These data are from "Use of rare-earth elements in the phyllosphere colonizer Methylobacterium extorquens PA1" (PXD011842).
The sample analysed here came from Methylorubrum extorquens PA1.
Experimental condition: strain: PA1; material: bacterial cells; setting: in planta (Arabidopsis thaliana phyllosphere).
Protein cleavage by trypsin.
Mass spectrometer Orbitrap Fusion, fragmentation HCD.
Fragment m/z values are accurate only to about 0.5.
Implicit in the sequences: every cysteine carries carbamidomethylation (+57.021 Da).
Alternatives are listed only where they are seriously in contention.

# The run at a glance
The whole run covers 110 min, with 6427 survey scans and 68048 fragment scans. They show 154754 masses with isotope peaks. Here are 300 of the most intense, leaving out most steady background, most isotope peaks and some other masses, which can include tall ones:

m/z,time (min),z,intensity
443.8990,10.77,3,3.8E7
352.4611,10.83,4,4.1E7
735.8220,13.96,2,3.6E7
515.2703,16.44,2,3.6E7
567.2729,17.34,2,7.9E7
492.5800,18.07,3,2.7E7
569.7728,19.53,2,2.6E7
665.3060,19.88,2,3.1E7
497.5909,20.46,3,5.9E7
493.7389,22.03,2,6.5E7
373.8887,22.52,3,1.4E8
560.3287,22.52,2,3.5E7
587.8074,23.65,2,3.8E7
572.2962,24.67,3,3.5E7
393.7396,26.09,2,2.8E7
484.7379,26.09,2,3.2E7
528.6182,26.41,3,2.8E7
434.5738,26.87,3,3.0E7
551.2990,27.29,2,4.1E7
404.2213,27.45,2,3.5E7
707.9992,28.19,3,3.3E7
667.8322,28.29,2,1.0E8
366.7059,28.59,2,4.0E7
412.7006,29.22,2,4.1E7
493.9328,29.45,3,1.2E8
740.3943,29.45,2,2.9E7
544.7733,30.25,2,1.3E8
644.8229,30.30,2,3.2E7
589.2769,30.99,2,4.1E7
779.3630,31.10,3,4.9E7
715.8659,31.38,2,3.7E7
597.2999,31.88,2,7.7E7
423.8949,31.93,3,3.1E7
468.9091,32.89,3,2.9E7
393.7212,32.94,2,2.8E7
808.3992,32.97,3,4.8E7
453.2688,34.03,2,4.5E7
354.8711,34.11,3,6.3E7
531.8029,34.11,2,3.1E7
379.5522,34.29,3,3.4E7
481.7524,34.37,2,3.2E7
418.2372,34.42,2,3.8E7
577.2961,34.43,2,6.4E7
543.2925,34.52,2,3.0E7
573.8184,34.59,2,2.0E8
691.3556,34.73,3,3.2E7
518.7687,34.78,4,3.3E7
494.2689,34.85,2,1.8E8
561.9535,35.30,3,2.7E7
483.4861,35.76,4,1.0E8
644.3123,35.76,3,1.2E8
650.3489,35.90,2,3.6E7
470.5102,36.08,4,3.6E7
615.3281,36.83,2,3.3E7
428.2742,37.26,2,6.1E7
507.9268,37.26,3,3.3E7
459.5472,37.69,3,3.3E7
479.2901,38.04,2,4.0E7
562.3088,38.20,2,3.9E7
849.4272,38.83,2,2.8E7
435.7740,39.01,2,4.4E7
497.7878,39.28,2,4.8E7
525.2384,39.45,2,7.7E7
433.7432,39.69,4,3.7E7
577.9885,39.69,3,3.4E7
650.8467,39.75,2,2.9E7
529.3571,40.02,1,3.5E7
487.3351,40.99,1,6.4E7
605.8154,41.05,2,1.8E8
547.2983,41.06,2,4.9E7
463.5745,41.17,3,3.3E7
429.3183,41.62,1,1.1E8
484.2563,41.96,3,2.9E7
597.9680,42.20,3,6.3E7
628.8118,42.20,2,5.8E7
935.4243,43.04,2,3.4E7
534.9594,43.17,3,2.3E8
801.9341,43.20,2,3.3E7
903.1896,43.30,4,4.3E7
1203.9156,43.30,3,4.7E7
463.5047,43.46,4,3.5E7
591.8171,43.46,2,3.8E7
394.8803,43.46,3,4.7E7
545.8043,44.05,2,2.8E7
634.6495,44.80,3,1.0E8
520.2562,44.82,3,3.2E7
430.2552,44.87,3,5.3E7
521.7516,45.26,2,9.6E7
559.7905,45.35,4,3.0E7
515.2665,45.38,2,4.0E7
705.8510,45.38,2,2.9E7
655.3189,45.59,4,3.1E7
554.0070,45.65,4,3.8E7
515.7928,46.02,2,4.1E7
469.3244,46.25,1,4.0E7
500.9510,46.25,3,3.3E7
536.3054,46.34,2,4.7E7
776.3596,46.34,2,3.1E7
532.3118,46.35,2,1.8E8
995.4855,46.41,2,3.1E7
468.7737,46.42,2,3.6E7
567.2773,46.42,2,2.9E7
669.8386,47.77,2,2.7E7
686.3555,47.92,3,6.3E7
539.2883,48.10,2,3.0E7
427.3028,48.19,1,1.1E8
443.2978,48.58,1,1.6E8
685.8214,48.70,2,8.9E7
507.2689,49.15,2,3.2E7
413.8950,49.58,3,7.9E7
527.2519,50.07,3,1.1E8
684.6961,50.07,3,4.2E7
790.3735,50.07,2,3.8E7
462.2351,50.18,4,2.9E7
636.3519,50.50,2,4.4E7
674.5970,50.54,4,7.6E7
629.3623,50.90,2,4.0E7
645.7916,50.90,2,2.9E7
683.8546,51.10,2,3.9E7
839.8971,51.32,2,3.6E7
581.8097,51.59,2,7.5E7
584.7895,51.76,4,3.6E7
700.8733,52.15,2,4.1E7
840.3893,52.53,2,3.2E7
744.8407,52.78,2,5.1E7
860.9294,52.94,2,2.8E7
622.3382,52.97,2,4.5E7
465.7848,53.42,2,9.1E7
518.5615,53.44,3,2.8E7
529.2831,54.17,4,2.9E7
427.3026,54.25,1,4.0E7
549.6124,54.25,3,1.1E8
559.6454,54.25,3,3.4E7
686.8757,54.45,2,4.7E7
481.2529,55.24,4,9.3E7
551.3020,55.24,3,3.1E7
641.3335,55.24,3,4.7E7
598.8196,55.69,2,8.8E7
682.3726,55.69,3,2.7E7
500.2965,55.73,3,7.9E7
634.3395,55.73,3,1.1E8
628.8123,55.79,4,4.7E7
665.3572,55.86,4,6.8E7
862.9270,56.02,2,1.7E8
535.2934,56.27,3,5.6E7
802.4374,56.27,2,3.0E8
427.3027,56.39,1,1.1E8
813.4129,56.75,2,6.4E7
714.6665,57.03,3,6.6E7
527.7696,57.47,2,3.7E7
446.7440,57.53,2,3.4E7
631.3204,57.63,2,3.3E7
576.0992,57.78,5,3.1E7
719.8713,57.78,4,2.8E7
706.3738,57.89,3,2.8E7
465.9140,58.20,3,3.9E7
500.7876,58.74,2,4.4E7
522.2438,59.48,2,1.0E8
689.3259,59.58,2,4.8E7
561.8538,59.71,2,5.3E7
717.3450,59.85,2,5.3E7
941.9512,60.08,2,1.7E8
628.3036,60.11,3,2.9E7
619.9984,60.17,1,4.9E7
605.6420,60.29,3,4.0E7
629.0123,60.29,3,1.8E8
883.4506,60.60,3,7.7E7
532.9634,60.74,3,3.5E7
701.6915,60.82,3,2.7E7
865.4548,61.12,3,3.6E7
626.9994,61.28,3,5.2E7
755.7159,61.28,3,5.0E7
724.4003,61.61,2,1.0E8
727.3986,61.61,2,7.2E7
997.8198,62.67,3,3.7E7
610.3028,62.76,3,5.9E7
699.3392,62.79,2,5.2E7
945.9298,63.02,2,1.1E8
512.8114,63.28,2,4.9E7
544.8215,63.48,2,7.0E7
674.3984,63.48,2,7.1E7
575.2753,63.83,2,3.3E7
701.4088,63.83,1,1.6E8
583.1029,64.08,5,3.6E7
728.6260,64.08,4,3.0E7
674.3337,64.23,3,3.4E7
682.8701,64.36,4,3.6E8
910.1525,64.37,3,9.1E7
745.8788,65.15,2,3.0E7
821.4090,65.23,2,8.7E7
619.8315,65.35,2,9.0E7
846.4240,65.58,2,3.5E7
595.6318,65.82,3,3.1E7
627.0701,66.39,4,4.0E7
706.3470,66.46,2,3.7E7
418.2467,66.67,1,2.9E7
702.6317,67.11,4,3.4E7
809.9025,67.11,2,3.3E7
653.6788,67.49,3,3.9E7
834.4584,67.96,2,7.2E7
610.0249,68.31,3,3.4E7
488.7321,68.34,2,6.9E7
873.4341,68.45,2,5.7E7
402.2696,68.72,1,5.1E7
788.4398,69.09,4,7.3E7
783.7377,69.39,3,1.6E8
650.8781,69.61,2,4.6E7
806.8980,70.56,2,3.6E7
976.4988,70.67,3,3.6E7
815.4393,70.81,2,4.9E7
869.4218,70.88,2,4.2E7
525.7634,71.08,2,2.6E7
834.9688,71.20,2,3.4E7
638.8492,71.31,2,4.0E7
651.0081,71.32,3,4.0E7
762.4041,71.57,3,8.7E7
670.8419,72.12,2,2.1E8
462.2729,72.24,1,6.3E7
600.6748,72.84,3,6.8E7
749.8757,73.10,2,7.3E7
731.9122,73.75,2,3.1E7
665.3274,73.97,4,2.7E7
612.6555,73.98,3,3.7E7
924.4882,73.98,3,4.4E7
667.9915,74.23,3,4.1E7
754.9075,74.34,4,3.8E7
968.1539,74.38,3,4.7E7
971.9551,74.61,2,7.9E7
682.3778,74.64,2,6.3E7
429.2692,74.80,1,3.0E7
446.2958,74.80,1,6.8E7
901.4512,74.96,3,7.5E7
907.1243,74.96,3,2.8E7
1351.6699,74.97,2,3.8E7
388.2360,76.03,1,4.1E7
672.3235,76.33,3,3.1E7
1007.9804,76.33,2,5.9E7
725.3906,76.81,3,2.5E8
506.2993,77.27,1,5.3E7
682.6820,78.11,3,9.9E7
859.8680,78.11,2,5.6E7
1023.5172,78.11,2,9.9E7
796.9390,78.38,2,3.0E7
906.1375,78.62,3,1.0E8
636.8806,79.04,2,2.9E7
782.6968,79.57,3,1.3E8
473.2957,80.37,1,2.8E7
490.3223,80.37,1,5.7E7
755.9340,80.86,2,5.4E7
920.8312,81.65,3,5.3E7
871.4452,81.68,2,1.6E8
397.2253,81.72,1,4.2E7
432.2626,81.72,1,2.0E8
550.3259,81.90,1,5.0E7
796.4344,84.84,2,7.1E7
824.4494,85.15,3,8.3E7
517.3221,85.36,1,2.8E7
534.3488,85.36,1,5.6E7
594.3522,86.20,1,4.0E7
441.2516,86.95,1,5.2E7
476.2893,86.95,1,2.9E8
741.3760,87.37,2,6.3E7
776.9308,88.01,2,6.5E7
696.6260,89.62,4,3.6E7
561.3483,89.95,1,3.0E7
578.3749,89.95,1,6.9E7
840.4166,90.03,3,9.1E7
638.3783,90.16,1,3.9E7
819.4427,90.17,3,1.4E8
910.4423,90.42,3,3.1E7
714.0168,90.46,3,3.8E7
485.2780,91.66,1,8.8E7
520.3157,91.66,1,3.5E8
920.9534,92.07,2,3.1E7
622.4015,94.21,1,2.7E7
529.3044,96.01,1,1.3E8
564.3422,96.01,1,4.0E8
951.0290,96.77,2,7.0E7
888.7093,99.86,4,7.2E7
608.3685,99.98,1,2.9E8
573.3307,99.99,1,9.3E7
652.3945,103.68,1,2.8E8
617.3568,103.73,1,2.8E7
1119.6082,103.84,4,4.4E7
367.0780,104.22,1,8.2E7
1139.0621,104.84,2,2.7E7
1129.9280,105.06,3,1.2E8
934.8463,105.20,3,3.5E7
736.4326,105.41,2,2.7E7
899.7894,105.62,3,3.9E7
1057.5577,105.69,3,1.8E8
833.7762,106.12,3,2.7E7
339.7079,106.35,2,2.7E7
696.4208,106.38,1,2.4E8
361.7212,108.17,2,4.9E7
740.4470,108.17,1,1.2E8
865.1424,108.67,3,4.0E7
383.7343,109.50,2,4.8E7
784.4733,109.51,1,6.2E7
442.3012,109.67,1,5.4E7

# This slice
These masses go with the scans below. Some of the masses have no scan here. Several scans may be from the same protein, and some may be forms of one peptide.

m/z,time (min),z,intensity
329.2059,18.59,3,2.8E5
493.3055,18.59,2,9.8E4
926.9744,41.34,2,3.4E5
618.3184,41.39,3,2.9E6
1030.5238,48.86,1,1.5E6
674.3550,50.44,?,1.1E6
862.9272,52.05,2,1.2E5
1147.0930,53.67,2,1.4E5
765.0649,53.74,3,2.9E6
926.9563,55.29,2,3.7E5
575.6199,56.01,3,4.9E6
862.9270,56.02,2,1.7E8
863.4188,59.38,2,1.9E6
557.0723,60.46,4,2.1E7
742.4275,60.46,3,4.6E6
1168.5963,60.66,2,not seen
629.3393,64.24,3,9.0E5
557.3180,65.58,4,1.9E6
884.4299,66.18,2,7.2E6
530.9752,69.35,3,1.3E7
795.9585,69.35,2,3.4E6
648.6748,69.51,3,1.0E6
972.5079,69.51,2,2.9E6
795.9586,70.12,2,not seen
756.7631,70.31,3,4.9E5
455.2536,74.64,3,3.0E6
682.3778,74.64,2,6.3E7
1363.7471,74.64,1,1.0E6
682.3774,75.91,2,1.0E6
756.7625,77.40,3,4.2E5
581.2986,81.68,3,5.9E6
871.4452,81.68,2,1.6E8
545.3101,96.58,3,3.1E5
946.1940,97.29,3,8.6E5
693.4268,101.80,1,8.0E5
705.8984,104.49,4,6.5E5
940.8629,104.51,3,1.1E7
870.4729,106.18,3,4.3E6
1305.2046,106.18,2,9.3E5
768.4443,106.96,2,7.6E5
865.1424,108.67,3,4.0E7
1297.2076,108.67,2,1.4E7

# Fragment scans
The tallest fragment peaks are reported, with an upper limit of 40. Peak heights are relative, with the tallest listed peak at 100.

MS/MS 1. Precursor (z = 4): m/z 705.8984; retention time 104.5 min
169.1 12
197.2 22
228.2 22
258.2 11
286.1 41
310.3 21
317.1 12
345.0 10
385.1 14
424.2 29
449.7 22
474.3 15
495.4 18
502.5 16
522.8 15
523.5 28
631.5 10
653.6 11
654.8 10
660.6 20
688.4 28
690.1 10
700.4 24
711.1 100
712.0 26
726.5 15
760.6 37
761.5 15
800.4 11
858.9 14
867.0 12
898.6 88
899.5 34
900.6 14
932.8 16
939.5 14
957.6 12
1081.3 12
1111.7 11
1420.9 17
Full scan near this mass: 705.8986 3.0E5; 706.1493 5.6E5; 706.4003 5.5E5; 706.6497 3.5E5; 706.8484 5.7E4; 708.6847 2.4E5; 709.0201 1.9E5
Putative IDs:
* DGLVQFPTVMGGVVPVINVPGIEAGKVK: 0.90
Ions assigned:
228.2: y2-18
258.2: a3
286.1: b3
385.1: b4
495.4: b5-18
502.5: y5
631.5: y6
660.6: b6
711.1: y14(2+)
726.5: y7-18
760.6: y15(2+)
867.0: y18(2+)
898.6: y9
899.5: y9 13C
932.8: y19(2+)
939.5: b9-18
957.6: b9
1081.3: y22(2+)
1111.7: y11
1420.9: y14

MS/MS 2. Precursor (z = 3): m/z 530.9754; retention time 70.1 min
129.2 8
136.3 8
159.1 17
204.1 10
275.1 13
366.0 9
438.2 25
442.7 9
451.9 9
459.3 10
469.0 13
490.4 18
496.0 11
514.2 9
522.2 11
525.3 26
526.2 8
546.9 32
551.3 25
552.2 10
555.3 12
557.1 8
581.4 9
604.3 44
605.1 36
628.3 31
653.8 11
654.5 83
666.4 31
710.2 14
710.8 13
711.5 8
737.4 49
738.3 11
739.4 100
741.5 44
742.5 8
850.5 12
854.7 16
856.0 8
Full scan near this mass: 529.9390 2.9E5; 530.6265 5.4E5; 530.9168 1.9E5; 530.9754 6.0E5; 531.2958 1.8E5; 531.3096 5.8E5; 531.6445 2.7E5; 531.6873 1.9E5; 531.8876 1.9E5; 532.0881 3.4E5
Putative IDs:
* VKLTGELLADIYAGK: 0.99
Ions assigned:
204.1: y2
275.1: y3
438.2: y4
525.3: precursor-18(3+)
546.9: y10(2+)
551.3: y5
552.2: y5 13C
628.3: b6
666.4: y6
737.4: y7
738.3: y7 13C
741.5: b7
742.5: b7 13C
850.5: y8
854.7: b8

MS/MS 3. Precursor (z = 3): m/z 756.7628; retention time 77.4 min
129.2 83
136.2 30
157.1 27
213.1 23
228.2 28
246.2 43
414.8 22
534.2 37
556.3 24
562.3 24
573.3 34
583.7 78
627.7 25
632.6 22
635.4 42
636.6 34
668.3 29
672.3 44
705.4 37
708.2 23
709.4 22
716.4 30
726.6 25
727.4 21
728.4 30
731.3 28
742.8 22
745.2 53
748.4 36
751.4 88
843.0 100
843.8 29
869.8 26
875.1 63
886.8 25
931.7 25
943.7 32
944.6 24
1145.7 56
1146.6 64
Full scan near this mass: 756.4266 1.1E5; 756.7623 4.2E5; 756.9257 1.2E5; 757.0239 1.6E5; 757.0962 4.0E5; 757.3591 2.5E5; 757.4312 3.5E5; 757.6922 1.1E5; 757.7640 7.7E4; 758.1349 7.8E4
Putative IDs:
* [+43.0058]-IVKLNDGVKLPDANITPVYR: 0.20
* IVK[+43.0058]LNDGVKLPDANITPVYR: 0.05
The site of the modification is ambiguous.
Ions assigned (top candidate):
129.2: a1
136.2: imm(Y)
157.1: b1
228.2: a2
534.2: y4
562.3: b10(2+)
573.3: y10(2+)
635.4: y5
668.3: b12(2+)
726.6: b6
731.3: y6-17
748.4: y6
886.8: y16(2+)
1145.7: y10

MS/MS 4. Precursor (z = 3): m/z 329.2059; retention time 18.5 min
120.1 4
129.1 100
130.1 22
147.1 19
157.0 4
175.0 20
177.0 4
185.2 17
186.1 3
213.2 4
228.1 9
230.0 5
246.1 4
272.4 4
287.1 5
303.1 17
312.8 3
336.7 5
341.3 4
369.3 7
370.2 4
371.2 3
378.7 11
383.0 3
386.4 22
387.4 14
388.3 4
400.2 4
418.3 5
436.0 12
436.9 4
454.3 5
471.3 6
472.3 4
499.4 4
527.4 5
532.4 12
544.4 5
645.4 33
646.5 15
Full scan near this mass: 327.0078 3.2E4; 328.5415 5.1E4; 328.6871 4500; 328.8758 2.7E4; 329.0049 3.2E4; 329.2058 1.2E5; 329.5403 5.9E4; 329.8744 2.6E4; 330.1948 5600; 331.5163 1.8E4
Putative IDs:
* IVKLNDGVK: 0.99
Ions assigned:
129.1: y1-18
147.1: y1
185.2: a2
213.2: b2
228.1: b4(2+) or y2-18
246.1: y2
303.1: y3
341.3: b3
418.3: y4
454.3: b4
532.4: y5
645.4: y6
646.5: y6 13C

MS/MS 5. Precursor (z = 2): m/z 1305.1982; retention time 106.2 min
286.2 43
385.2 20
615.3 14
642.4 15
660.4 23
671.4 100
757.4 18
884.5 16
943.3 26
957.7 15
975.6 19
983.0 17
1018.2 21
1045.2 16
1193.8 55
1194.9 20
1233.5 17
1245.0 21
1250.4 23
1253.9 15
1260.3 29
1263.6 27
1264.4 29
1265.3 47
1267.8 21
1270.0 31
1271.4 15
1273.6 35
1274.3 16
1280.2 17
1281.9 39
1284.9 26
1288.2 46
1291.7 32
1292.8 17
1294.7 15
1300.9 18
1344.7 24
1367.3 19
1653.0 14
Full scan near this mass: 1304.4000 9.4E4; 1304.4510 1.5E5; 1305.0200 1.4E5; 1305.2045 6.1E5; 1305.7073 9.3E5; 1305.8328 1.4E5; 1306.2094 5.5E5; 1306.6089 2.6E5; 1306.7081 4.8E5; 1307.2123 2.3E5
Relative to scan 1, this peptide measures about 211.18 Da lighter. Recurring here: that scan's b3, b4, b6 and b9. Moved by the same mass, divided by the ion's charge: that scan's y22(2+) to 975.6 (y20(2+) here).
Putative IDs:
* DGLVQFPTVM[+15.9949]GGVVPVINVPGIEAGK: 0.90
Ions assigned:
286.2: b3
385.2: b4
642.4: b6-18
660.4: b6
671.4: y7
757.4: b7
884.5: y9
957.7: b9
975.6: y20(2+)
1193.8: y12
1194.9: y12 13C
1292.8: y13
1653.0: y17

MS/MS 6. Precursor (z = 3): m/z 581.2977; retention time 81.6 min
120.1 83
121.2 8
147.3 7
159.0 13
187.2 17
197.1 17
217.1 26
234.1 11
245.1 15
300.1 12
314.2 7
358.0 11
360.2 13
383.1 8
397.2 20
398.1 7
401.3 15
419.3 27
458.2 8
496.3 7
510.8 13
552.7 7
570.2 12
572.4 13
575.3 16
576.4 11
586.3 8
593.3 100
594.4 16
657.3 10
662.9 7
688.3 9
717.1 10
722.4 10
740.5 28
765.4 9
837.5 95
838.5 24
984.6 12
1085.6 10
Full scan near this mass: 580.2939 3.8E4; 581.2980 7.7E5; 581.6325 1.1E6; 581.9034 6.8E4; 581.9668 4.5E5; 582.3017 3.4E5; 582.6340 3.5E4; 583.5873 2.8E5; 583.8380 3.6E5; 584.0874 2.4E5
Putative IDs:
* ADITGAGATFPFPVYSK: 0.99
Ions assigned:
120.1: imm(F)
147.3: y1
159.0: a2
187.2: b2
217.1: y2-17
234.1: y2
300.1: b3
383.1: b4-18
397.2: y3
398.1: y3 13C
401.3: b4
419.3: y7(2+)
458.2: b5
496.3: y4
586.3: b7
593.3: y5
594.4: y5 13C
657.3: b8
740.5: y6
837.5: y7
838.5: y7 13C
984.6: y8
1085.6: y9

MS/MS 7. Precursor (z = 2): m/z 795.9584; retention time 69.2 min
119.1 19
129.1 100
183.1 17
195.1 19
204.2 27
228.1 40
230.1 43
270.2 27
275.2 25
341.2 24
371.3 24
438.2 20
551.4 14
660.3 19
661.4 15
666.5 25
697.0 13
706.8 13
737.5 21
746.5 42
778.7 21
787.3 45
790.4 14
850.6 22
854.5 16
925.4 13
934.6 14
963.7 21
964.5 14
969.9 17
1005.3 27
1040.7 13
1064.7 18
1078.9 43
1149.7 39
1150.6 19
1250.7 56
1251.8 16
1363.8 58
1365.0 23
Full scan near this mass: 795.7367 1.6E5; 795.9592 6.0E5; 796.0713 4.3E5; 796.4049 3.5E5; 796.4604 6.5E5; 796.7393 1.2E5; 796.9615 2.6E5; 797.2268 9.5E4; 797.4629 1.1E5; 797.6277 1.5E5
Same neutral mass as scan 2, at another charge. Recurring here: scan 2's b8, y2, y3, y4, y5, y6, y7 and y8.
Putative IDs:
* VKLTGELLADIYAGK: 0.99
Ions assigned:
129.1: y1-18
204.2: y2
228.1: b2
275.2: y3
341.2: b3
371.3: b7(2+)
438.2: y4
551.4: y5
666.5: y6
737.5: y7
746.5: y14(2+)
787.3: precursor-18(2+)
850.6: y8
854.5: b8
925.4: b9
963.7: y9
964.5: y9 13C
1040.7: b10
1149.7: y11
1150.6: y11 13C
1250.7: y12
1251.8: y12 13C
1363.8: y13
1365.0: y13 13C

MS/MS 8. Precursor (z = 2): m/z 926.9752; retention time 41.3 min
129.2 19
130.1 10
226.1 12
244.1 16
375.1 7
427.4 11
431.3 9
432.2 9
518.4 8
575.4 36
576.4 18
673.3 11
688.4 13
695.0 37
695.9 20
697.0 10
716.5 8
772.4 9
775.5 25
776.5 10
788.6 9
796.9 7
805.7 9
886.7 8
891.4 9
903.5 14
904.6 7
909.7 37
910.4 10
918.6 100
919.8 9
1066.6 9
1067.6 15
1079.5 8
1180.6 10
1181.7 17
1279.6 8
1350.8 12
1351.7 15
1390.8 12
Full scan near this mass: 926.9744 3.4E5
Putative IDs:
* KDTGTGLNYQSIGSGGGIK: 0.99
Ions assigned:
129.2: y1-18
226.1: b2-18
244.1: b2
431.3: y5
518.4: y6
575.4: y7
576.4: y7 13C
673.3: b7
688.4: y8
775.5: y9
776.5: y9 13C
805.7: y17(2+)
903.5: y10
904.6: y10 13C
1066.6: y11
1180.6: y12
1350.8: y14

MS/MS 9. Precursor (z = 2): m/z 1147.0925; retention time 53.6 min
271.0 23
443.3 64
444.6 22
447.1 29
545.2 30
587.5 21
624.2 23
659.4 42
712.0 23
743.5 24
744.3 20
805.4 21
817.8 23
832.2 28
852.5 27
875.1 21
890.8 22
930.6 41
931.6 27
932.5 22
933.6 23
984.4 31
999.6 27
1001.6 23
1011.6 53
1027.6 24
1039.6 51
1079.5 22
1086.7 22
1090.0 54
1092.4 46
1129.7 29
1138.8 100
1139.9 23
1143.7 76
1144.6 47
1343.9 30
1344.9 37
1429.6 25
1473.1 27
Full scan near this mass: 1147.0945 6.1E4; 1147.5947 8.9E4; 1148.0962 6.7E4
Putative IDs:
* DTGTGLNYQSIGSGGGIKQIQAK: 0.90
Ions assigned:
545.2: b6
587.5: y5
659.4: b7
805.4: b8-17
875.1: y17(2+)
999.6: y10
1001.6: y20-18(2+)
1086.7: y11
1090.0: y22(2+)
1143.7: y12
1144.6: y12 13C
1343.9: y14

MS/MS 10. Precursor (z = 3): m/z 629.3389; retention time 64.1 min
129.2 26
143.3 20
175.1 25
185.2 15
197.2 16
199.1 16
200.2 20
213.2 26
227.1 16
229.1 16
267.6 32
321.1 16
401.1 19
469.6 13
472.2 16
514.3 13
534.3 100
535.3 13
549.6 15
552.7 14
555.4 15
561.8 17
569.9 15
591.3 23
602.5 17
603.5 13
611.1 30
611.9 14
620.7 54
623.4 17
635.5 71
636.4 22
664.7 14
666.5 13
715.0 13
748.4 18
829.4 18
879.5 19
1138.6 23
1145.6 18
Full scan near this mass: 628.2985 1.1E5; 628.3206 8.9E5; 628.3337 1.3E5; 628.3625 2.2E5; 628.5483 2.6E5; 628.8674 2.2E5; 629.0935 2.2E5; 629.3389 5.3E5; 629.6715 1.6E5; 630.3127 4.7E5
Putative IDs:
* LN[+0.9840]DGVKLPDANITPVYR: 0.90
Ions assigned:
175.1: y1
229.1: b2
267.6: y4(2+)
321.1: y2-17
401.1: b4
472.2: a5
534.3: y4
535.3: y4 13C
569.9: b11(2+)
623.4: precursor-18(3+)
635.5: y5
636.4: y5 13C
748.4: y6
829.4: y15(2+)
1138.6: b11
1145.6: y10

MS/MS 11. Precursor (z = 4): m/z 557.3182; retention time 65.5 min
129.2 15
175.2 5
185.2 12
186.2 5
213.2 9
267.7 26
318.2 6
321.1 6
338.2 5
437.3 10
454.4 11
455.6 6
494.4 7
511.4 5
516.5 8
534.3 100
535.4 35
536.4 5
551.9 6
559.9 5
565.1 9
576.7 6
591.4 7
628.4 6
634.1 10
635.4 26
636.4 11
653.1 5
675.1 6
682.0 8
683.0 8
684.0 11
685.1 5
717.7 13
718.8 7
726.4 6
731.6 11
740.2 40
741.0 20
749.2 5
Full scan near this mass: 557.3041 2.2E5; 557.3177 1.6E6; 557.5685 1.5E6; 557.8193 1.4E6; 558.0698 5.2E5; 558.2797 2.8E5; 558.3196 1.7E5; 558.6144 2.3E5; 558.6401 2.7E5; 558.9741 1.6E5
Compared with scan 10, this peptide measures about 340.25 Da heavier. The peaks in common include scan 10's y1, y4, y4(2+) and y5. Moved by the same mass, divided by the ion's charge: that scan's b11(2+) to 740.2 (b14(2+) here).
Putative IDs:
* IVKLN[+0.9840]DGVKLPDANITPVYR: 0.80
* IVKLNDGVKLPDAN[+0.9840]ITPVYR: 0.15
The site of the modification is ambiguous.
Ions assigned (top candidate):
175.2: y1
185.2: a2
213.2: b2
267.7: y4(2+)
318.2: y5(2+)
338.2: y2
437.3: y3
454.4: b4
534.3: y4
535.4: y4 13C
565.1: b16(3+) or y10-17(2+)
635.4: y5
636.4: y5 13C
740.2: b14(2+)

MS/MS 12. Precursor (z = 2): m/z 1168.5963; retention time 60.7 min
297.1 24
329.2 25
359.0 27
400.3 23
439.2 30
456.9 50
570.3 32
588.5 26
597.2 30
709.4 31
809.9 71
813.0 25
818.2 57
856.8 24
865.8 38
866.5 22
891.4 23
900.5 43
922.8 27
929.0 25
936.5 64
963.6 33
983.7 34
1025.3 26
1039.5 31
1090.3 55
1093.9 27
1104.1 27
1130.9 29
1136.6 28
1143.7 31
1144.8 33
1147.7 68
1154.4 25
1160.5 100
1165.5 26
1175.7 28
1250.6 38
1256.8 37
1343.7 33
Putative IDs: none found

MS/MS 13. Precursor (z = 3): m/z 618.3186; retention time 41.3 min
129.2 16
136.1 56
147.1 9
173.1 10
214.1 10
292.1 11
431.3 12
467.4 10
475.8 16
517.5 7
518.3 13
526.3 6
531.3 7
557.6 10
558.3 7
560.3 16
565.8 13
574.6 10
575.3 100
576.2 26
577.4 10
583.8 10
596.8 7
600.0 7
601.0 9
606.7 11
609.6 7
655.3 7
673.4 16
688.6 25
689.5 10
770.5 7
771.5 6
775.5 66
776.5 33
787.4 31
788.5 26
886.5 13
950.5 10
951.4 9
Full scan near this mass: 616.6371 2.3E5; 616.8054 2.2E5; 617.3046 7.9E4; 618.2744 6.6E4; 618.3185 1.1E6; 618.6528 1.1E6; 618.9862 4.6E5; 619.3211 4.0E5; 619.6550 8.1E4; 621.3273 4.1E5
Same neutral mass as scan 8, in a different charge state and at about the same time. The peaks in common include scan 8's b7, y5, y6, y7, y8 and y9.
Putative IDs:
* KDTGTGLNYQSIGSGGGIK: 0.99
Ions assigned:
129.2: y1-18
136.1: imm(Y)
147.1: y1
173.1: b3(2+)
431.3: y5
475.8: b9(2+)
518.3: y6
558.3: y7-17
560.3: b6
574.6: b11-18(2+)
575.3: y7
576.2: y7 13C
655.3: b7-18
673.4: b7
688.6: y8
689.5: y8 13C
770.5: b8-17
775.5: y9
776.5: y9 13C
787.4: b8
886.5: y10-17
950.5: b9

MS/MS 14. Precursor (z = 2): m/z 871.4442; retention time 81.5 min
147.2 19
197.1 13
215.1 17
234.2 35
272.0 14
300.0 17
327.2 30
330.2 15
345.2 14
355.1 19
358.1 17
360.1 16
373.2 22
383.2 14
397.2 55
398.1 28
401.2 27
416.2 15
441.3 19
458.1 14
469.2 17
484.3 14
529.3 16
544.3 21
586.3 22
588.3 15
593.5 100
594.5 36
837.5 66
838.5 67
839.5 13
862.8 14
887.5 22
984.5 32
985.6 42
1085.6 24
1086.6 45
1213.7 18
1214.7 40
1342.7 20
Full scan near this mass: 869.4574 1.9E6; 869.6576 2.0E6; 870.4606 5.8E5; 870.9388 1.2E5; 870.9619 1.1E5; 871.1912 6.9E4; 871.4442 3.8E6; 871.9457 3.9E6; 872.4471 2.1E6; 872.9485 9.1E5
The same neutral mass as scan 6, in a different charge state and at about the same time. Shared peaks include that scan's b7, y1, y2, y3, y5, y7, y8 and y9.
Putative IDs:
* ADITGAGATFPFPVYSK: 0.99
Ions assigned:
147.2: y1
234.2: y2
373.2: a4
383.2: b4-18
397.2: y3
401.2: b4
458.1: b5
529.3: b6
586.3: b7
593.5: y5
594.5: y5 13C
837.5: y7
887.5: b10-18
984.5: y8
1085.6: y9
1213.7: y11

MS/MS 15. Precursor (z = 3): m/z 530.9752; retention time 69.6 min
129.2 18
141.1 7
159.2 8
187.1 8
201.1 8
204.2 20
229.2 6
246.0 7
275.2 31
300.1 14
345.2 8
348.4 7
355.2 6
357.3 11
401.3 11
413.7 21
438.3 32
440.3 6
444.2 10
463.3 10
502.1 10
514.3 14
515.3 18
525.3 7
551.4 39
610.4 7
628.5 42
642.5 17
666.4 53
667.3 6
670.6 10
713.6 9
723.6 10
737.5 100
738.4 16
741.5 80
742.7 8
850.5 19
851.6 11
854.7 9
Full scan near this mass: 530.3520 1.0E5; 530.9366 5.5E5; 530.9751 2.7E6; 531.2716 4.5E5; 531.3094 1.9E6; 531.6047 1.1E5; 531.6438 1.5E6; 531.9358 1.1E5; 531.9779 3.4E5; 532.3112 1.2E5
The same precursor as scan 2 and at about the same time. Recurring here: that scan's b8, y2, y3, y4, y5, y6, y7 and y8.
Putative IDs:
* VKLTGELLADIYAGK: 0.99
Ions assigned:
204.2: y2
275.2: y3
438.3: y4
463.3: b9(2+)
525.3: precursor-18(3+)
551.4: y5
610.4: b6-18
628.5: b6
666.4: y6
667.3: y6 13C
737.5: y7
738.4: y7 13C
741.5: b7
742.7: b7 13C
850.5: y8
851.6: y8 13C
854.7: b8

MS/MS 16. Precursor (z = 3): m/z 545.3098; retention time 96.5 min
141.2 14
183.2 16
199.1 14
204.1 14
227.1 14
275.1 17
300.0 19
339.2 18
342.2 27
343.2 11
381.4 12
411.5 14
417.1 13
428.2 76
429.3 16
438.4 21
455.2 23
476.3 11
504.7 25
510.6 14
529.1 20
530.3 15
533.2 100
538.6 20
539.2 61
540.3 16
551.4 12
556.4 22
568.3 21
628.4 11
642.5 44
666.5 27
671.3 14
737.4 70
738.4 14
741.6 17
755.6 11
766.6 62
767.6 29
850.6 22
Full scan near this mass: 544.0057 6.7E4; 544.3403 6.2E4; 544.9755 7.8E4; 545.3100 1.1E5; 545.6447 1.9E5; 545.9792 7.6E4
Putative IDs: no reliable match

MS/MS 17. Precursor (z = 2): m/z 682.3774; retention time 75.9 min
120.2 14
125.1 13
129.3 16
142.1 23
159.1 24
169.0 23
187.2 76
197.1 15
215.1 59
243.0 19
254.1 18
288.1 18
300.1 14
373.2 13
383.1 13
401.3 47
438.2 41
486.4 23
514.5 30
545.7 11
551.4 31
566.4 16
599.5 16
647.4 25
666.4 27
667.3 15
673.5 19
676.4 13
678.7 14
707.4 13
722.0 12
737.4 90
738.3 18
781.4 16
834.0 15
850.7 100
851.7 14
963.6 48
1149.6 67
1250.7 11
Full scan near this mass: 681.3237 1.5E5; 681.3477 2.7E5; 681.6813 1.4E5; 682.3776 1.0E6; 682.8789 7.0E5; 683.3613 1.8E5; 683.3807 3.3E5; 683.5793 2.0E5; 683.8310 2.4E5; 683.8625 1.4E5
Against scan 7, this peptide measures about 227.16 Da lighter. The peaks in common include scan 7's y4, y5, y6, y7, y8, y9, y11 and y12.
Putative IDs:
* LTGELLADIYAGK: 0.99
Ions assigned:
187.2: a2
197.1: b2-18
215.1: b2
254.1: b3-18
373.2: a4
383.1: b4-18
401.3: b4
438.2: y4
486.4: a5
514.5: b5
551.4: y5
599.5: a6
666.4: y6
667.3: y6 13C
673.5: precursor-18(2+)
737.4: y7
738.3: y7 13C
850.7: y8
851.7: y8 13C
963.6: y9
1149.6: y11
1250.7: y12

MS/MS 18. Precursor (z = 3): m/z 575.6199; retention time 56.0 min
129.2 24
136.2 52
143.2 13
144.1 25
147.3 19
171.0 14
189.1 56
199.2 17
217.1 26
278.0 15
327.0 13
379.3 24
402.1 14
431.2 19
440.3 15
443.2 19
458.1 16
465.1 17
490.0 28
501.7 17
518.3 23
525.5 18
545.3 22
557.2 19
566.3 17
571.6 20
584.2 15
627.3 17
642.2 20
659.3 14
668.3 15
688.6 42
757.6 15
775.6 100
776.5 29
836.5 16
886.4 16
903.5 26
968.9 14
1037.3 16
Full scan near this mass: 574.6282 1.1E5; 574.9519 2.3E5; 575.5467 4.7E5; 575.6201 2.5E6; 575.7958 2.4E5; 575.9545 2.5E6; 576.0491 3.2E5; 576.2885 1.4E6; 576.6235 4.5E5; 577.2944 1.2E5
Relative to scan 13, the neutral mass is about 128.10 Da lighter. Recurring here: that scan's y1, y5, y6, y8 and y9. Shifted by that mass: that scan's b7 to 545.3 (b6 here), b8 to 659.3 (b7 here).
Putative IDs:
* DTGTGLNYQSIGSGGGIK: 0.99
Ions assigned:
136.2: imm(Y)
147.3: y1
189.1: a2
199.2: b2-18
217.1: b2
379.3: y9-18(2+)
431.2: y5
443.2: y10-18(2+)
518.3: y6
545.3: b6
642.2: b7-17
659.3: b7
688.6: y8
775.6: y9
776.5: y9 13C
903.5: y10

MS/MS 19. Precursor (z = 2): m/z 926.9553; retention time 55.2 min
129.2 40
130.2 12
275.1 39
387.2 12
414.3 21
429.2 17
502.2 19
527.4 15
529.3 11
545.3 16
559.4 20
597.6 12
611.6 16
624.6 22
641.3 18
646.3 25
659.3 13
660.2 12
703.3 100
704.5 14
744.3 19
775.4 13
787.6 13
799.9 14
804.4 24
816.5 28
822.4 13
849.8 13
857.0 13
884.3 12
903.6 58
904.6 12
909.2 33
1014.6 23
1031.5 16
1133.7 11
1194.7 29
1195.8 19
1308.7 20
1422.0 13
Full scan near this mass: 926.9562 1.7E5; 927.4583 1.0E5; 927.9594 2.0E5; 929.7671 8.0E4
Relative to scan 18, this peptide measures about 128.06 Da heavier. Shared peaks include that scan's b6 and b7. Shifted by that mass: scan 18's y1 to 275.1 (y2 here), y5 to 559.4 (y6 here), y6 to 646.3 (y7 here), y8 to 816.5 (y9 here), y9 to 903.6 (y10 here).
Putative IDs:
* DTGTGLNYQSIGSGGGIKQ: 0.99
Ions assigned:
129.2: y1-18 or y2-18(2+)
275.1: y2
414.3: b5-18
502.2: y5
527.4: b6-18
545.3: b6
559.4: y6
641.3: b7-18
646.3: y7
659.3: b7
703.3: y8
704.5: y8 13C
804.4: b8-18
816.5: y9
822.4: b8
903.6: y10
904.6: y10 13C
1031.5: y11
1194.7: y12
1195.8: y12 13C
1308.7: y13

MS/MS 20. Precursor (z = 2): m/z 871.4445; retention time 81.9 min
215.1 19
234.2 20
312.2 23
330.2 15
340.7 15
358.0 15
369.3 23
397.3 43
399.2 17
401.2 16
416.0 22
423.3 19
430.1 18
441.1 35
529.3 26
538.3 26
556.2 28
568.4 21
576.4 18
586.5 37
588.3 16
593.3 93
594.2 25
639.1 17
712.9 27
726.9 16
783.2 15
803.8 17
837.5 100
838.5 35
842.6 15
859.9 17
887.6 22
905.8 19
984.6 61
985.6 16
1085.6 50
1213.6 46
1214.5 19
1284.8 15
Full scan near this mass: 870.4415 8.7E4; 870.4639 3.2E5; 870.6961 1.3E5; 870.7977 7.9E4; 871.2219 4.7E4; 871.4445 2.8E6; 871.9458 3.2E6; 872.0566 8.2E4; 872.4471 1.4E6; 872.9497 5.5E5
Same precursor as scan 14 and at about the same time. Shared peaks include scan 14's b7, y2, y3, y5, y7, y8, y9 and y11.
Putative IDs:
* ADITGAGATFPFPVYSK: 0.99
Ions assigned:
234.2: y2
397.3: y3
401.2: b4
529.3: b6
568.4: b7-18
576.4: y5-17
586.5: b7
593.3: y5
594.2: y5 13C
837.5: y7
838.5: y7 13C
887.6: b10-18
984.6: y8
985.6: y8 13C
1085.6: y9
1213.6: y11
1214.5: y11 13C
1284.8: y12

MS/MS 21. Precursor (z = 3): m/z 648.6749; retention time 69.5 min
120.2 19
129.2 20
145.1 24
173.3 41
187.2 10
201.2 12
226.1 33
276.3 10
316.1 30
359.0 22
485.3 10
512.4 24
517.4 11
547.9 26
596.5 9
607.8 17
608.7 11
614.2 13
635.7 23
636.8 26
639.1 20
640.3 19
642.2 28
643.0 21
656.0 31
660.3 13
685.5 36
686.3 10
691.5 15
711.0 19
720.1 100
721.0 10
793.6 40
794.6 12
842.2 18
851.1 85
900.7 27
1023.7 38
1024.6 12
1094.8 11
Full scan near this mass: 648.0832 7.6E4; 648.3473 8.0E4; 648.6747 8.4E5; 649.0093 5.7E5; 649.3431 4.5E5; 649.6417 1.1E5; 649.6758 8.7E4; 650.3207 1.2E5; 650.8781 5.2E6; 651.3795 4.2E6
Putative IDs:
* [+43.0058]-TVDFGATDAPLKPAQLEK: 0.85
Ions assigned:
120.2: imm(F)
129.2: y1-18
145.1: b1
226.1: b2-18
276.3: y2
359.0: b3
512.4: y9(2+)
517.4: y4
547.9: y10(2+)
596.5: y11-18(2+)
656.0: y12(2+)
685.5: y6
686.3: y6 13C
691.5: y13(2+)
711.0: y14-18(2+)
720.1: y14(2+)
793.6: y15(2+)
842.2: y16-18(2+)
851.1: y16(2+)
900.7: y17(2+)
1023.7: y9
1024.6: y9 13C
1094.8: y10

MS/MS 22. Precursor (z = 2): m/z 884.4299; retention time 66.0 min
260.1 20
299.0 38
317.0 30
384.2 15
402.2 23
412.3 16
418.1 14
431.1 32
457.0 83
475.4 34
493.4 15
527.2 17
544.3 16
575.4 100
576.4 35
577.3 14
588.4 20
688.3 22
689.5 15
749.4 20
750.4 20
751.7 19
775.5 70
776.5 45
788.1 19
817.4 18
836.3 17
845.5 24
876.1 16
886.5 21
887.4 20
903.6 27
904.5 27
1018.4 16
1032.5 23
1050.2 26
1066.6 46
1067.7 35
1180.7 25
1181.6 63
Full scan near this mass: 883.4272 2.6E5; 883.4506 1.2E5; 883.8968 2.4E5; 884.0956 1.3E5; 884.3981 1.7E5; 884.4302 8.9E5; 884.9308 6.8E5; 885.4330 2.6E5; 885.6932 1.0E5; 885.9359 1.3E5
Relative to scan 18, this peptide measures about 43.01 Da heavier. Recurring here: that scan's y5, y8, y9 and y10. Moved by the same mass: scan 18's b6 to 588.4.
Putative IDs:
* [+43.0058]-DTGTGLNYQSIGSGGGIK: 0.75
Ions assigned:
260.1: b2 or y2
317.0: b3 or y3
418.1: b4
431.1: y5
475.4: b5
575.4: y7
576.4: y7 13C
588.4: b6
688.3: y8
775.5: y9
776.5: y9 13C
886.5: y10-17
903.6: y10
1066.6: y11
1067.7: y11 13C
1180.7: y12

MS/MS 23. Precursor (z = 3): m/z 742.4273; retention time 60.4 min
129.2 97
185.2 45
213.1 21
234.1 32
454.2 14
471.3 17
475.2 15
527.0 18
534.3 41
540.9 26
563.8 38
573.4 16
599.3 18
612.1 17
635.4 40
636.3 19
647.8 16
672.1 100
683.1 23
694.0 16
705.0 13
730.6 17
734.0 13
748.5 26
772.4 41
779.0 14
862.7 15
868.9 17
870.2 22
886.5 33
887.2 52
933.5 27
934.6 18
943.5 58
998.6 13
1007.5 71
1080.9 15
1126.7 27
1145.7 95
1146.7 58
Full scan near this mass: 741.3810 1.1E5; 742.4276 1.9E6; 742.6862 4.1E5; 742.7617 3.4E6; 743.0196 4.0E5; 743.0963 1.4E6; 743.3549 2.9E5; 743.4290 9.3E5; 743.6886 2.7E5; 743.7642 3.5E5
Compared with scan 10, the neutral mass is about 339.27 Da heavier. Recurring here: that scan's y4, y5, y6 and y10.
Putative IDs:
* IVKLNDGVKLPDANITPVYR: 0.99
Ions assigned:
185.2: a2
213.1: b2
454.2: b4
534.3: y4
540.9: b10(2+)
573.4: y10(2+)
635.4: y5
636.3: y5 13C
672.1: y18(3+)
694.0: y12(2+)
705.0: y19(3+)
730.6: b14-18(2+)
748.5: y6
772.4: y14(2+)
886.5: y16(2+)
933.5: y8
934.6: y8 13C
943.5: y17(2+)
1007.5: y18(2+)
1145.7: y10
1146.7: y10 13C

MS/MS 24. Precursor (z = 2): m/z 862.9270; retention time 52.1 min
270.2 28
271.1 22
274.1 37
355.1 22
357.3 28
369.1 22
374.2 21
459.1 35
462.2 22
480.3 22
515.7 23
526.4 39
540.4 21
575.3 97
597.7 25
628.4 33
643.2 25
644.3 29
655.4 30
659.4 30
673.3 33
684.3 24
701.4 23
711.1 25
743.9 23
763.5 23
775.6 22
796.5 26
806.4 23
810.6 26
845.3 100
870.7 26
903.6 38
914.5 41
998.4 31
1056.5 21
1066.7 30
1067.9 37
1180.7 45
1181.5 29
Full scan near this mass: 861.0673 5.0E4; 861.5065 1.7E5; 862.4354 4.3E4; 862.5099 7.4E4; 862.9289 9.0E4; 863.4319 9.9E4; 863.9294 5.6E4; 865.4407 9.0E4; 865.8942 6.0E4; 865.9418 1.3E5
The same neutral mass as scan 18, in a different charge state, but 4 min earlier. Recurring here: that scan's b7, y9 and y10.
Putative IDs:
* DTGTGLNYQSIGSGGGIK: 0.90
Ions assigned:
274.1: b3
357.3: b4-18 or y4-17
374.2: y4
575.3: y7
659.4: b7
775.6: y9
796.5: y17-18(2+)
903.6: y10
1066.7: y11
1180.7: y12
1181.5: y12 13C

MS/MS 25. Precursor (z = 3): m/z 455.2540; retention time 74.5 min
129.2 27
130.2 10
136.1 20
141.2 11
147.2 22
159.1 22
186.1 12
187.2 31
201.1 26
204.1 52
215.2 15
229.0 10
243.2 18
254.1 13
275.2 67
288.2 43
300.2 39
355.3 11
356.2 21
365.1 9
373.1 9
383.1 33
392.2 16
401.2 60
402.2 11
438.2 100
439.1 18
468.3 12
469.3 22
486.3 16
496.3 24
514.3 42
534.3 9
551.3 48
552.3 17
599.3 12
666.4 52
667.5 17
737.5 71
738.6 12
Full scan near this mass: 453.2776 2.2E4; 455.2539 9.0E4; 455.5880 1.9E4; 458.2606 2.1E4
Same neutral mass as scan 17, in a different charge state. Shared peaks include scan 17's b2, b4, b5, y4, y5, y6 and y7.
Putative IDs:
* LTGELLADIYAGK: 0.99
Ions assigned:
136.1: imm(Y)
147.2: y1
187.2: a2
204.1: y2
215.2: b2
254.1: b3-18
275.2: y3
401.2: b4
402.2: b4 13C
438.2: y4
439.1: y4 13C
486.3: a5
496.3: b5-18
514.3: b5
534.3: y5-17
551.3: y5
552.3: y5 13C
666.4: y6
667.5: y6 13C
737.5: y7
738.6: y7 13C

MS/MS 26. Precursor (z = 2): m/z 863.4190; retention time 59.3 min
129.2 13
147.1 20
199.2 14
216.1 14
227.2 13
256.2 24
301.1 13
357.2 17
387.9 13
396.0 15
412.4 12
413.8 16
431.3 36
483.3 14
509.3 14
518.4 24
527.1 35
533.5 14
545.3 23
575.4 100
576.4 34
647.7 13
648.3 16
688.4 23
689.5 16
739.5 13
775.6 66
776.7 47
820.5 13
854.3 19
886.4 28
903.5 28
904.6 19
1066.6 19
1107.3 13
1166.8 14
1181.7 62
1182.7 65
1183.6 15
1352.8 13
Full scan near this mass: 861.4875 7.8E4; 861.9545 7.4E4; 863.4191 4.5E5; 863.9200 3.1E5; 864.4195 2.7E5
Relative to scan 24, this peptide measures about 0.98 Da heavier. The peaks in common include that scan's y7, y9, y10 and y11.
Putative IDs:
* DTGTGLN[+0.9840]YQSIGSGGGIK: 0.95
Ions assigned:
129.2: y1-18
147.1: y1
199.2: b2-18
256.2: b3-18
357.2: b4-18
431.3: y5
518.4: y6
545.3: b6
575.4: y7
576.4: y7 13C
688.4: y8
775.6: y9
854.3: precursor-18(2+)
886.4: y10-17
903.5: y10
904.6: y10 13C
1066.6: y11
1181.7: y12

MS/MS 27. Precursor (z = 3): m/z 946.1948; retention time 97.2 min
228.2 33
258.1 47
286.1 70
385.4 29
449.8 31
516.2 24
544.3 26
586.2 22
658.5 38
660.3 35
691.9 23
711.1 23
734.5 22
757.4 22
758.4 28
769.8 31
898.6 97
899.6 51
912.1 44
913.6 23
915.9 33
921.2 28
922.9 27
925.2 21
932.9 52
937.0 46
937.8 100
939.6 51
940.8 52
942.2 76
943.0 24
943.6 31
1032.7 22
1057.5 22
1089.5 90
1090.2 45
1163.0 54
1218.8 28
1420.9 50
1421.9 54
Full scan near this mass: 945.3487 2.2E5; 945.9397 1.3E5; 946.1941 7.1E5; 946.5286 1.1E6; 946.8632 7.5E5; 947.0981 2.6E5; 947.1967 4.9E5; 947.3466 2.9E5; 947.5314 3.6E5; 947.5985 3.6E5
Compared with scan 1, this peptide measures about 16.00 Da heavier. Recurring here: that scan's b3, b4, b6, y9, y14 and y14(2+). Moved by the same mass, divided by the ion's charge: scan 1's y19(2+) to 940.8, y22(2+) to 1089.5.
Putative IDs:
* DGLVQFPTVM[+15.9949]GGVVPVINVPGIEAGKVK: 0.90
Ions assigned:
228.2: y2-18
258.1: a3
286.1: b3
385.4: b4
449.8: y9(2+)
660.3: b6
711.1: y14(2+)
757.4: b7 or b15(2+)
898.6: y9
899.6: y9 13C
939.6: b9-18
940.8: y19(2+)
1089.5: y22(2+)
1163.0: y23(2+)
1218.8: b12
1420.9: y14
1421.9: y14 13C

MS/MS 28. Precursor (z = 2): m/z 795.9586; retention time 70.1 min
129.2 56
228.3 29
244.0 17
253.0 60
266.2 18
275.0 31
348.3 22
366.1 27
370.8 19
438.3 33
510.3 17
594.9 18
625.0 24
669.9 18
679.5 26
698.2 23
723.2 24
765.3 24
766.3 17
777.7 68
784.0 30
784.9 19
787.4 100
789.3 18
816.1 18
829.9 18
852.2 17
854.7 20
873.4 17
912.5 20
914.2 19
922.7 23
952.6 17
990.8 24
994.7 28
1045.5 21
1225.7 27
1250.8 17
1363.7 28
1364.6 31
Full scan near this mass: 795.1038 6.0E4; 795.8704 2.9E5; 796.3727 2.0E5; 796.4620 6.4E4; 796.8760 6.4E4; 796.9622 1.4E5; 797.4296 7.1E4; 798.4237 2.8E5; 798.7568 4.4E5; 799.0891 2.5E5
The same precursor as scan 7. Recurring here: that scan's b2, b8, y3, y4, y12 and y13.
Putative IDs:
* VKLTGELLADIYAGK: 0.99
Ions assigned:
129.2: y1-18
228.3: b2
275.0: y3
438.3: y4
723.2: b14(2+)
787.4: precursor-18(2+)
854.7: b8
1250.8: y12
1363.7: y13

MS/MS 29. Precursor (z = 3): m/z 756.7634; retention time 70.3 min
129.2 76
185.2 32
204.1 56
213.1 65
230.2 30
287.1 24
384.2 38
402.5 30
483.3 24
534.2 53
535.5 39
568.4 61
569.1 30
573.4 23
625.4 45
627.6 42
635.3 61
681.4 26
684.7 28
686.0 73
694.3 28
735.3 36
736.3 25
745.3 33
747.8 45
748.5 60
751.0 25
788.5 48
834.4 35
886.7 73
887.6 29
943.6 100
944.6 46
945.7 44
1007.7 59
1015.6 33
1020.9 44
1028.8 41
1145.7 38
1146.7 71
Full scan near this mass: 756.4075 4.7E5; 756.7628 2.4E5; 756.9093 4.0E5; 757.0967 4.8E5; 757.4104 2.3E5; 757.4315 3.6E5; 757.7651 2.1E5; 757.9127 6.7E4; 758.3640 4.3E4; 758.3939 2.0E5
Putative IDs:
* IVK[+43.0058]LNDGVKLPDANITPVYR: 0.35
Ions assigned:
185.2: a2
213.1: b2
384.2: b3
534.2: y4
573.4: y10(2+)
635.3: y5
684.7: y12-18(2+)
694.3: y12(2+)
748.5: y6
751.0: precursor-18(3+)
886.7: y16(2+)
1028.8: y18(2+)
1145.7: y10

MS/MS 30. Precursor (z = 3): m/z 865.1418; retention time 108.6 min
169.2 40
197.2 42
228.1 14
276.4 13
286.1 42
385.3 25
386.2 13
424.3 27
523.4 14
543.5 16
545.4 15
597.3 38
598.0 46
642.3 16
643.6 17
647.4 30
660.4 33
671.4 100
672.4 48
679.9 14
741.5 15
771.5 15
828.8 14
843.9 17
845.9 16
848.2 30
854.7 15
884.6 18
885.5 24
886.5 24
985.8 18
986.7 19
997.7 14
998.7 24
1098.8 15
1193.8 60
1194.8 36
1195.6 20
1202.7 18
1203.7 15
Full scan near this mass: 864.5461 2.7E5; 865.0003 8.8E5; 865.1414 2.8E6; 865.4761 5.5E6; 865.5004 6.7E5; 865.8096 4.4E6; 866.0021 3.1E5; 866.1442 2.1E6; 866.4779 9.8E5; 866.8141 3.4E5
Relative to scan 5, this peptide measures about 15.98 Da lighter. Recurring here: scan 5's b3, b4, b6, y7, y9 and y12.
Putative IDs:
* DGLVQFPTVMGGVVPVINVPGIEAGK: 0.90
Ions assigned:
286.1: b3
385.3: b4
597.3: y12(2+)
642.3: b6-18 or b13-18(2+)
660.4: b6
671.4: y7
672.4: y7 13C
884.6: y9
997.7: y10
1193.8: y12
1194.8: y12 13C
1202.7: b12
1203.7: b12 13C

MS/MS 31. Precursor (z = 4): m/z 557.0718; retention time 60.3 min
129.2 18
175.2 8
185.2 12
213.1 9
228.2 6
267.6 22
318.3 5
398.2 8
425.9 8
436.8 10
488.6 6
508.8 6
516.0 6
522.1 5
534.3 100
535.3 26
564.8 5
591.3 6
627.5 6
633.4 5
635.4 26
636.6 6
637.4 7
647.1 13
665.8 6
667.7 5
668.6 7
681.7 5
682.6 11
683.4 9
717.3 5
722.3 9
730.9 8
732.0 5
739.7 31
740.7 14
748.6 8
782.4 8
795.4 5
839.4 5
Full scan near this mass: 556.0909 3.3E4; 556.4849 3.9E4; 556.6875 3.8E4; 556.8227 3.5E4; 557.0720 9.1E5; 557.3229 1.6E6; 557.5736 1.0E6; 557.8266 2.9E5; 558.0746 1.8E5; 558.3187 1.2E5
Same neutral mass as scan 23, in a different charge state and at about the same time. The peaks in common include that scan's b2, y4, y5 and y6.
Putative IDs:
* IVKLNDGVKLPDANITPVYR: 0.99
Ions assigned:
175.2: y1
185.2: a2
213.1: b2
267.6: y4(2+)
318.3: y5(2+)
534.3: y4
535.3: y4 13C
635.4: y5
636.6: y5 13C
647.1: b12(2+)
682.6: b13(2+)
722.3: b7-18
739.7: b14(2+)
748.6: y6
839.4: b8

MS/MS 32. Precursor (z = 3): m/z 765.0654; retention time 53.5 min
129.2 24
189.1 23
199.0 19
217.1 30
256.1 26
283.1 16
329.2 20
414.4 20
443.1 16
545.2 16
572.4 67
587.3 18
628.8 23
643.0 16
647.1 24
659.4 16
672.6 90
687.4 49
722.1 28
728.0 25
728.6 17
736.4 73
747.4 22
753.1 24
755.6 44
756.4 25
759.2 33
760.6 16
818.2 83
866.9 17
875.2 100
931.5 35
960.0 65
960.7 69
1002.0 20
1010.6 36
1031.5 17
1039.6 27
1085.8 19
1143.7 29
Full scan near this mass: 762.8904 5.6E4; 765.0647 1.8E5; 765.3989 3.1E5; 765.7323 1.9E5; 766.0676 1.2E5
The same neutral mass as scan 9, in a different charge state and at about the same time. The peaks in common include scan 9's b6, b7, y5, y12 and y17(2+).
Putative IDs:
* DTGTGLNYQSIGSGGGIKQIQAK: 0.99
Ions assigned:
189.1: a2
199.0: b2-18
217.1: b2
256.1: b3-18
329.2: y3-17
545.2: b6
572.4: y12(2+)
587.3: y5
628.8: y13(2+)
659.4: b7
672.6: y14(2+)
736.4: y15(2+)
759.2: precursor-18(3+)
818.2: y16(2+)
875.2: y17(2+)
931.5: y18(2+)
960.0: y19(2+)
1010.6: y20(2+)
1143.7: y12

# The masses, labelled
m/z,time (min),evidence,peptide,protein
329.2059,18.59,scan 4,IVKLNDGVK,Phosphate-binding protein PstS (B7KV03)
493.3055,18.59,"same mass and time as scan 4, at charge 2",IVKLNDGVK,Phosphate-binding protein PstS (B7KV03)
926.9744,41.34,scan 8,KDTGTGLNYQSIGSGGGIK,Phosphate-binding protein PstS (B7KV03)
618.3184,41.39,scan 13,KDTGTGLNYQSIGSGGGIK,Phosphate-binding protein PstS (B7KV03)
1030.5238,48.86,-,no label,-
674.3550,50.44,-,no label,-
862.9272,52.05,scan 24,DTGTGLNYQSIGSGGGIK,Phosphate-binding protein PstS (B7KV03)
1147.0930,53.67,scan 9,DTGTGLNYQSIGSGGGIKQIQAK,Phosphate-binding protein PstS (B7KV03)
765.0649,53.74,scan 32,DTGTGLNYQSIGSGGGIKQIQAK,Phosphate-binding protein PstS (B7KV03)
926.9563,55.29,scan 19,DTGTGLNYQSIGSGGGIKQ,Phosphate-binding protein PstS (B7KV03)
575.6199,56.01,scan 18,DTGTGLNYQSIGSGGGIK,Phosphate-binding protein PstS (B7KV03)
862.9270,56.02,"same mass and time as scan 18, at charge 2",DTGTGLNYQSIGSGGGIK,Phosphate-binding protein PstS (B7KV03)
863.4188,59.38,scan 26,DTGTGLN[+0.9840]YQSIGSGGGIK,Phosphate-binding protein PstS (B7KV03)
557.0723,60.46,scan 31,IVKLNDGVKLPDANITPVYR,Phosphate-binding protein PstS (B7KV03)
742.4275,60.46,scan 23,IVKLNDGVKLPDANITPVYR,Phosphate-binding protein PstS (B7KV03)
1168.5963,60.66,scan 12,no label,-
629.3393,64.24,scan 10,LN[+0.9840]DGVKLPDANITPVYR,Phosphate-binding protein PstS (B7KV03)
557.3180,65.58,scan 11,IVKLN[+0.9840]DGVKLPDANITPVYR (site uncertain),Phosphate-binding protein PstS (B7KV03)
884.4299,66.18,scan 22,[+43.0058]-DTGTGLNYQSIGSGGGIK (uncertain),"Phosphate-binding protein PstS (B7KV03), if the peptide is right"
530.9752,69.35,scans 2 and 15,VKLTGELLADIYAGK,Phosphate-binding protein PstS (B7KV03)
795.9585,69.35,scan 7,VKLTGELLADIYAGK,Phosphate-binding protein PstS (B7KV03)
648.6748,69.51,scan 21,[+43.0058]-TVDFGATDAPLKPAQLEK,Phosphate-binding protein PstS (B7KV03)
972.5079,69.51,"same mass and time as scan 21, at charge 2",[+43.0058]-TVDFGATDAPLKPAQLEK,Phosphate-binding protein PstS (B7KV03)
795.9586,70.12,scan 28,VKLTGELLADIYAGK,Phosphate-binding protein PstS (B7KV03)
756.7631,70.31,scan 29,IVK[+43.0058]LNDGVKLPDANITPVYR (only a guess),"Phosphate-binding protein PstS (B7KV03), if the peptide is right"
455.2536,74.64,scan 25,LTGELLADIYAGK,Phosphate-binding protein PstS (B7KV03)
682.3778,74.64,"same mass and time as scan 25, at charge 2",LTGELLADIYAGK,Phosphate-binding protein PstS (B7KV03)
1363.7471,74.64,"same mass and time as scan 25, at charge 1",LTGELLADIYAGK,Phosphate-binding protein PstS (B7KV03)
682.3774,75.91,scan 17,LTGELLADIYAGK,Phosphate-binding protein PstS (B7KV03)
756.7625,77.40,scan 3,[+43.0058]-IVKLNDGVKLPDANITPVYR (only a guess),"Phosphate-binding protein PstS (B7KV03), if the peptide is right"
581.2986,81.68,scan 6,ADITGAGATFPFPVYSK,Phosphate-binding protein PstS (B7KV03)
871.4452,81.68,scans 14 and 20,ADITGAGATFPFPVYSK,Phosphate-binding protein PstS (B7KV03)
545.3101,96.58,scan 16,no label,-
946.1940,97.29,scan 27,DGLVQFPTVM[+15.9949]GGVVPVINVPGIEAGKVK,Phosphate-binding protein PstS (B7KV03)
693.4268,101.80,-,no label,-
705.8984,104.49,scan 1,DGLVQFPTVMGGVVPVINVPGIEAGKVK,Phosphate-binding protein PstS (B7KV03)
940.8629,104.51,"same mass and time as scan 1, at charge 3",DGLVQFPTVMGGVVPVINVPGIEAGKVK,Phosphate-binding protein PstS (B7KV03)
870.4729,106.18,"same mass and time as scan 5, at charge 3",DGLVQFPTVM[+15.9949]GGVVPVINVPGIEAGK,Phosphate-binding protein PstS (B7KV03)
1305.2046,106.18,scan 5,DGLVQFPTVM[+15.9949]GGVVPVINVPGIEAGK,Phosphate-binding protein PstS (B7KV03)
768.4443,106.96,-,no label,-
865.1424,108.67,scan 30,DGLVQFPTVMGGVVPVINVPGIEAGK,Phosphate-binding protein PstS (B7KV03)
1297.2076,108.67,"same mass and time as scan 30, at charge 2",DGLVQFPTVMGGVVPVINVPGIEAGK,Phosphate-binding protein PstS (B7KV03)

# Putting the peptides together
- Scans 1, 2, 4, 5, 6, 7, 8, 9, 10, 11, 13, 14, 15, 17, 18, 19, 20, 21, 23, 24, 25, 26, 27, 28, 30, 31 and 32: 13 peptides of Phosphate-binding protein PstS (Mchl_5180, B7KV03, Methylorubrum extorquens). These scans cover residues 24-40, 47-129 and 138-157 of its 346 residues. Scans 3, 22 and 29 may belong here too.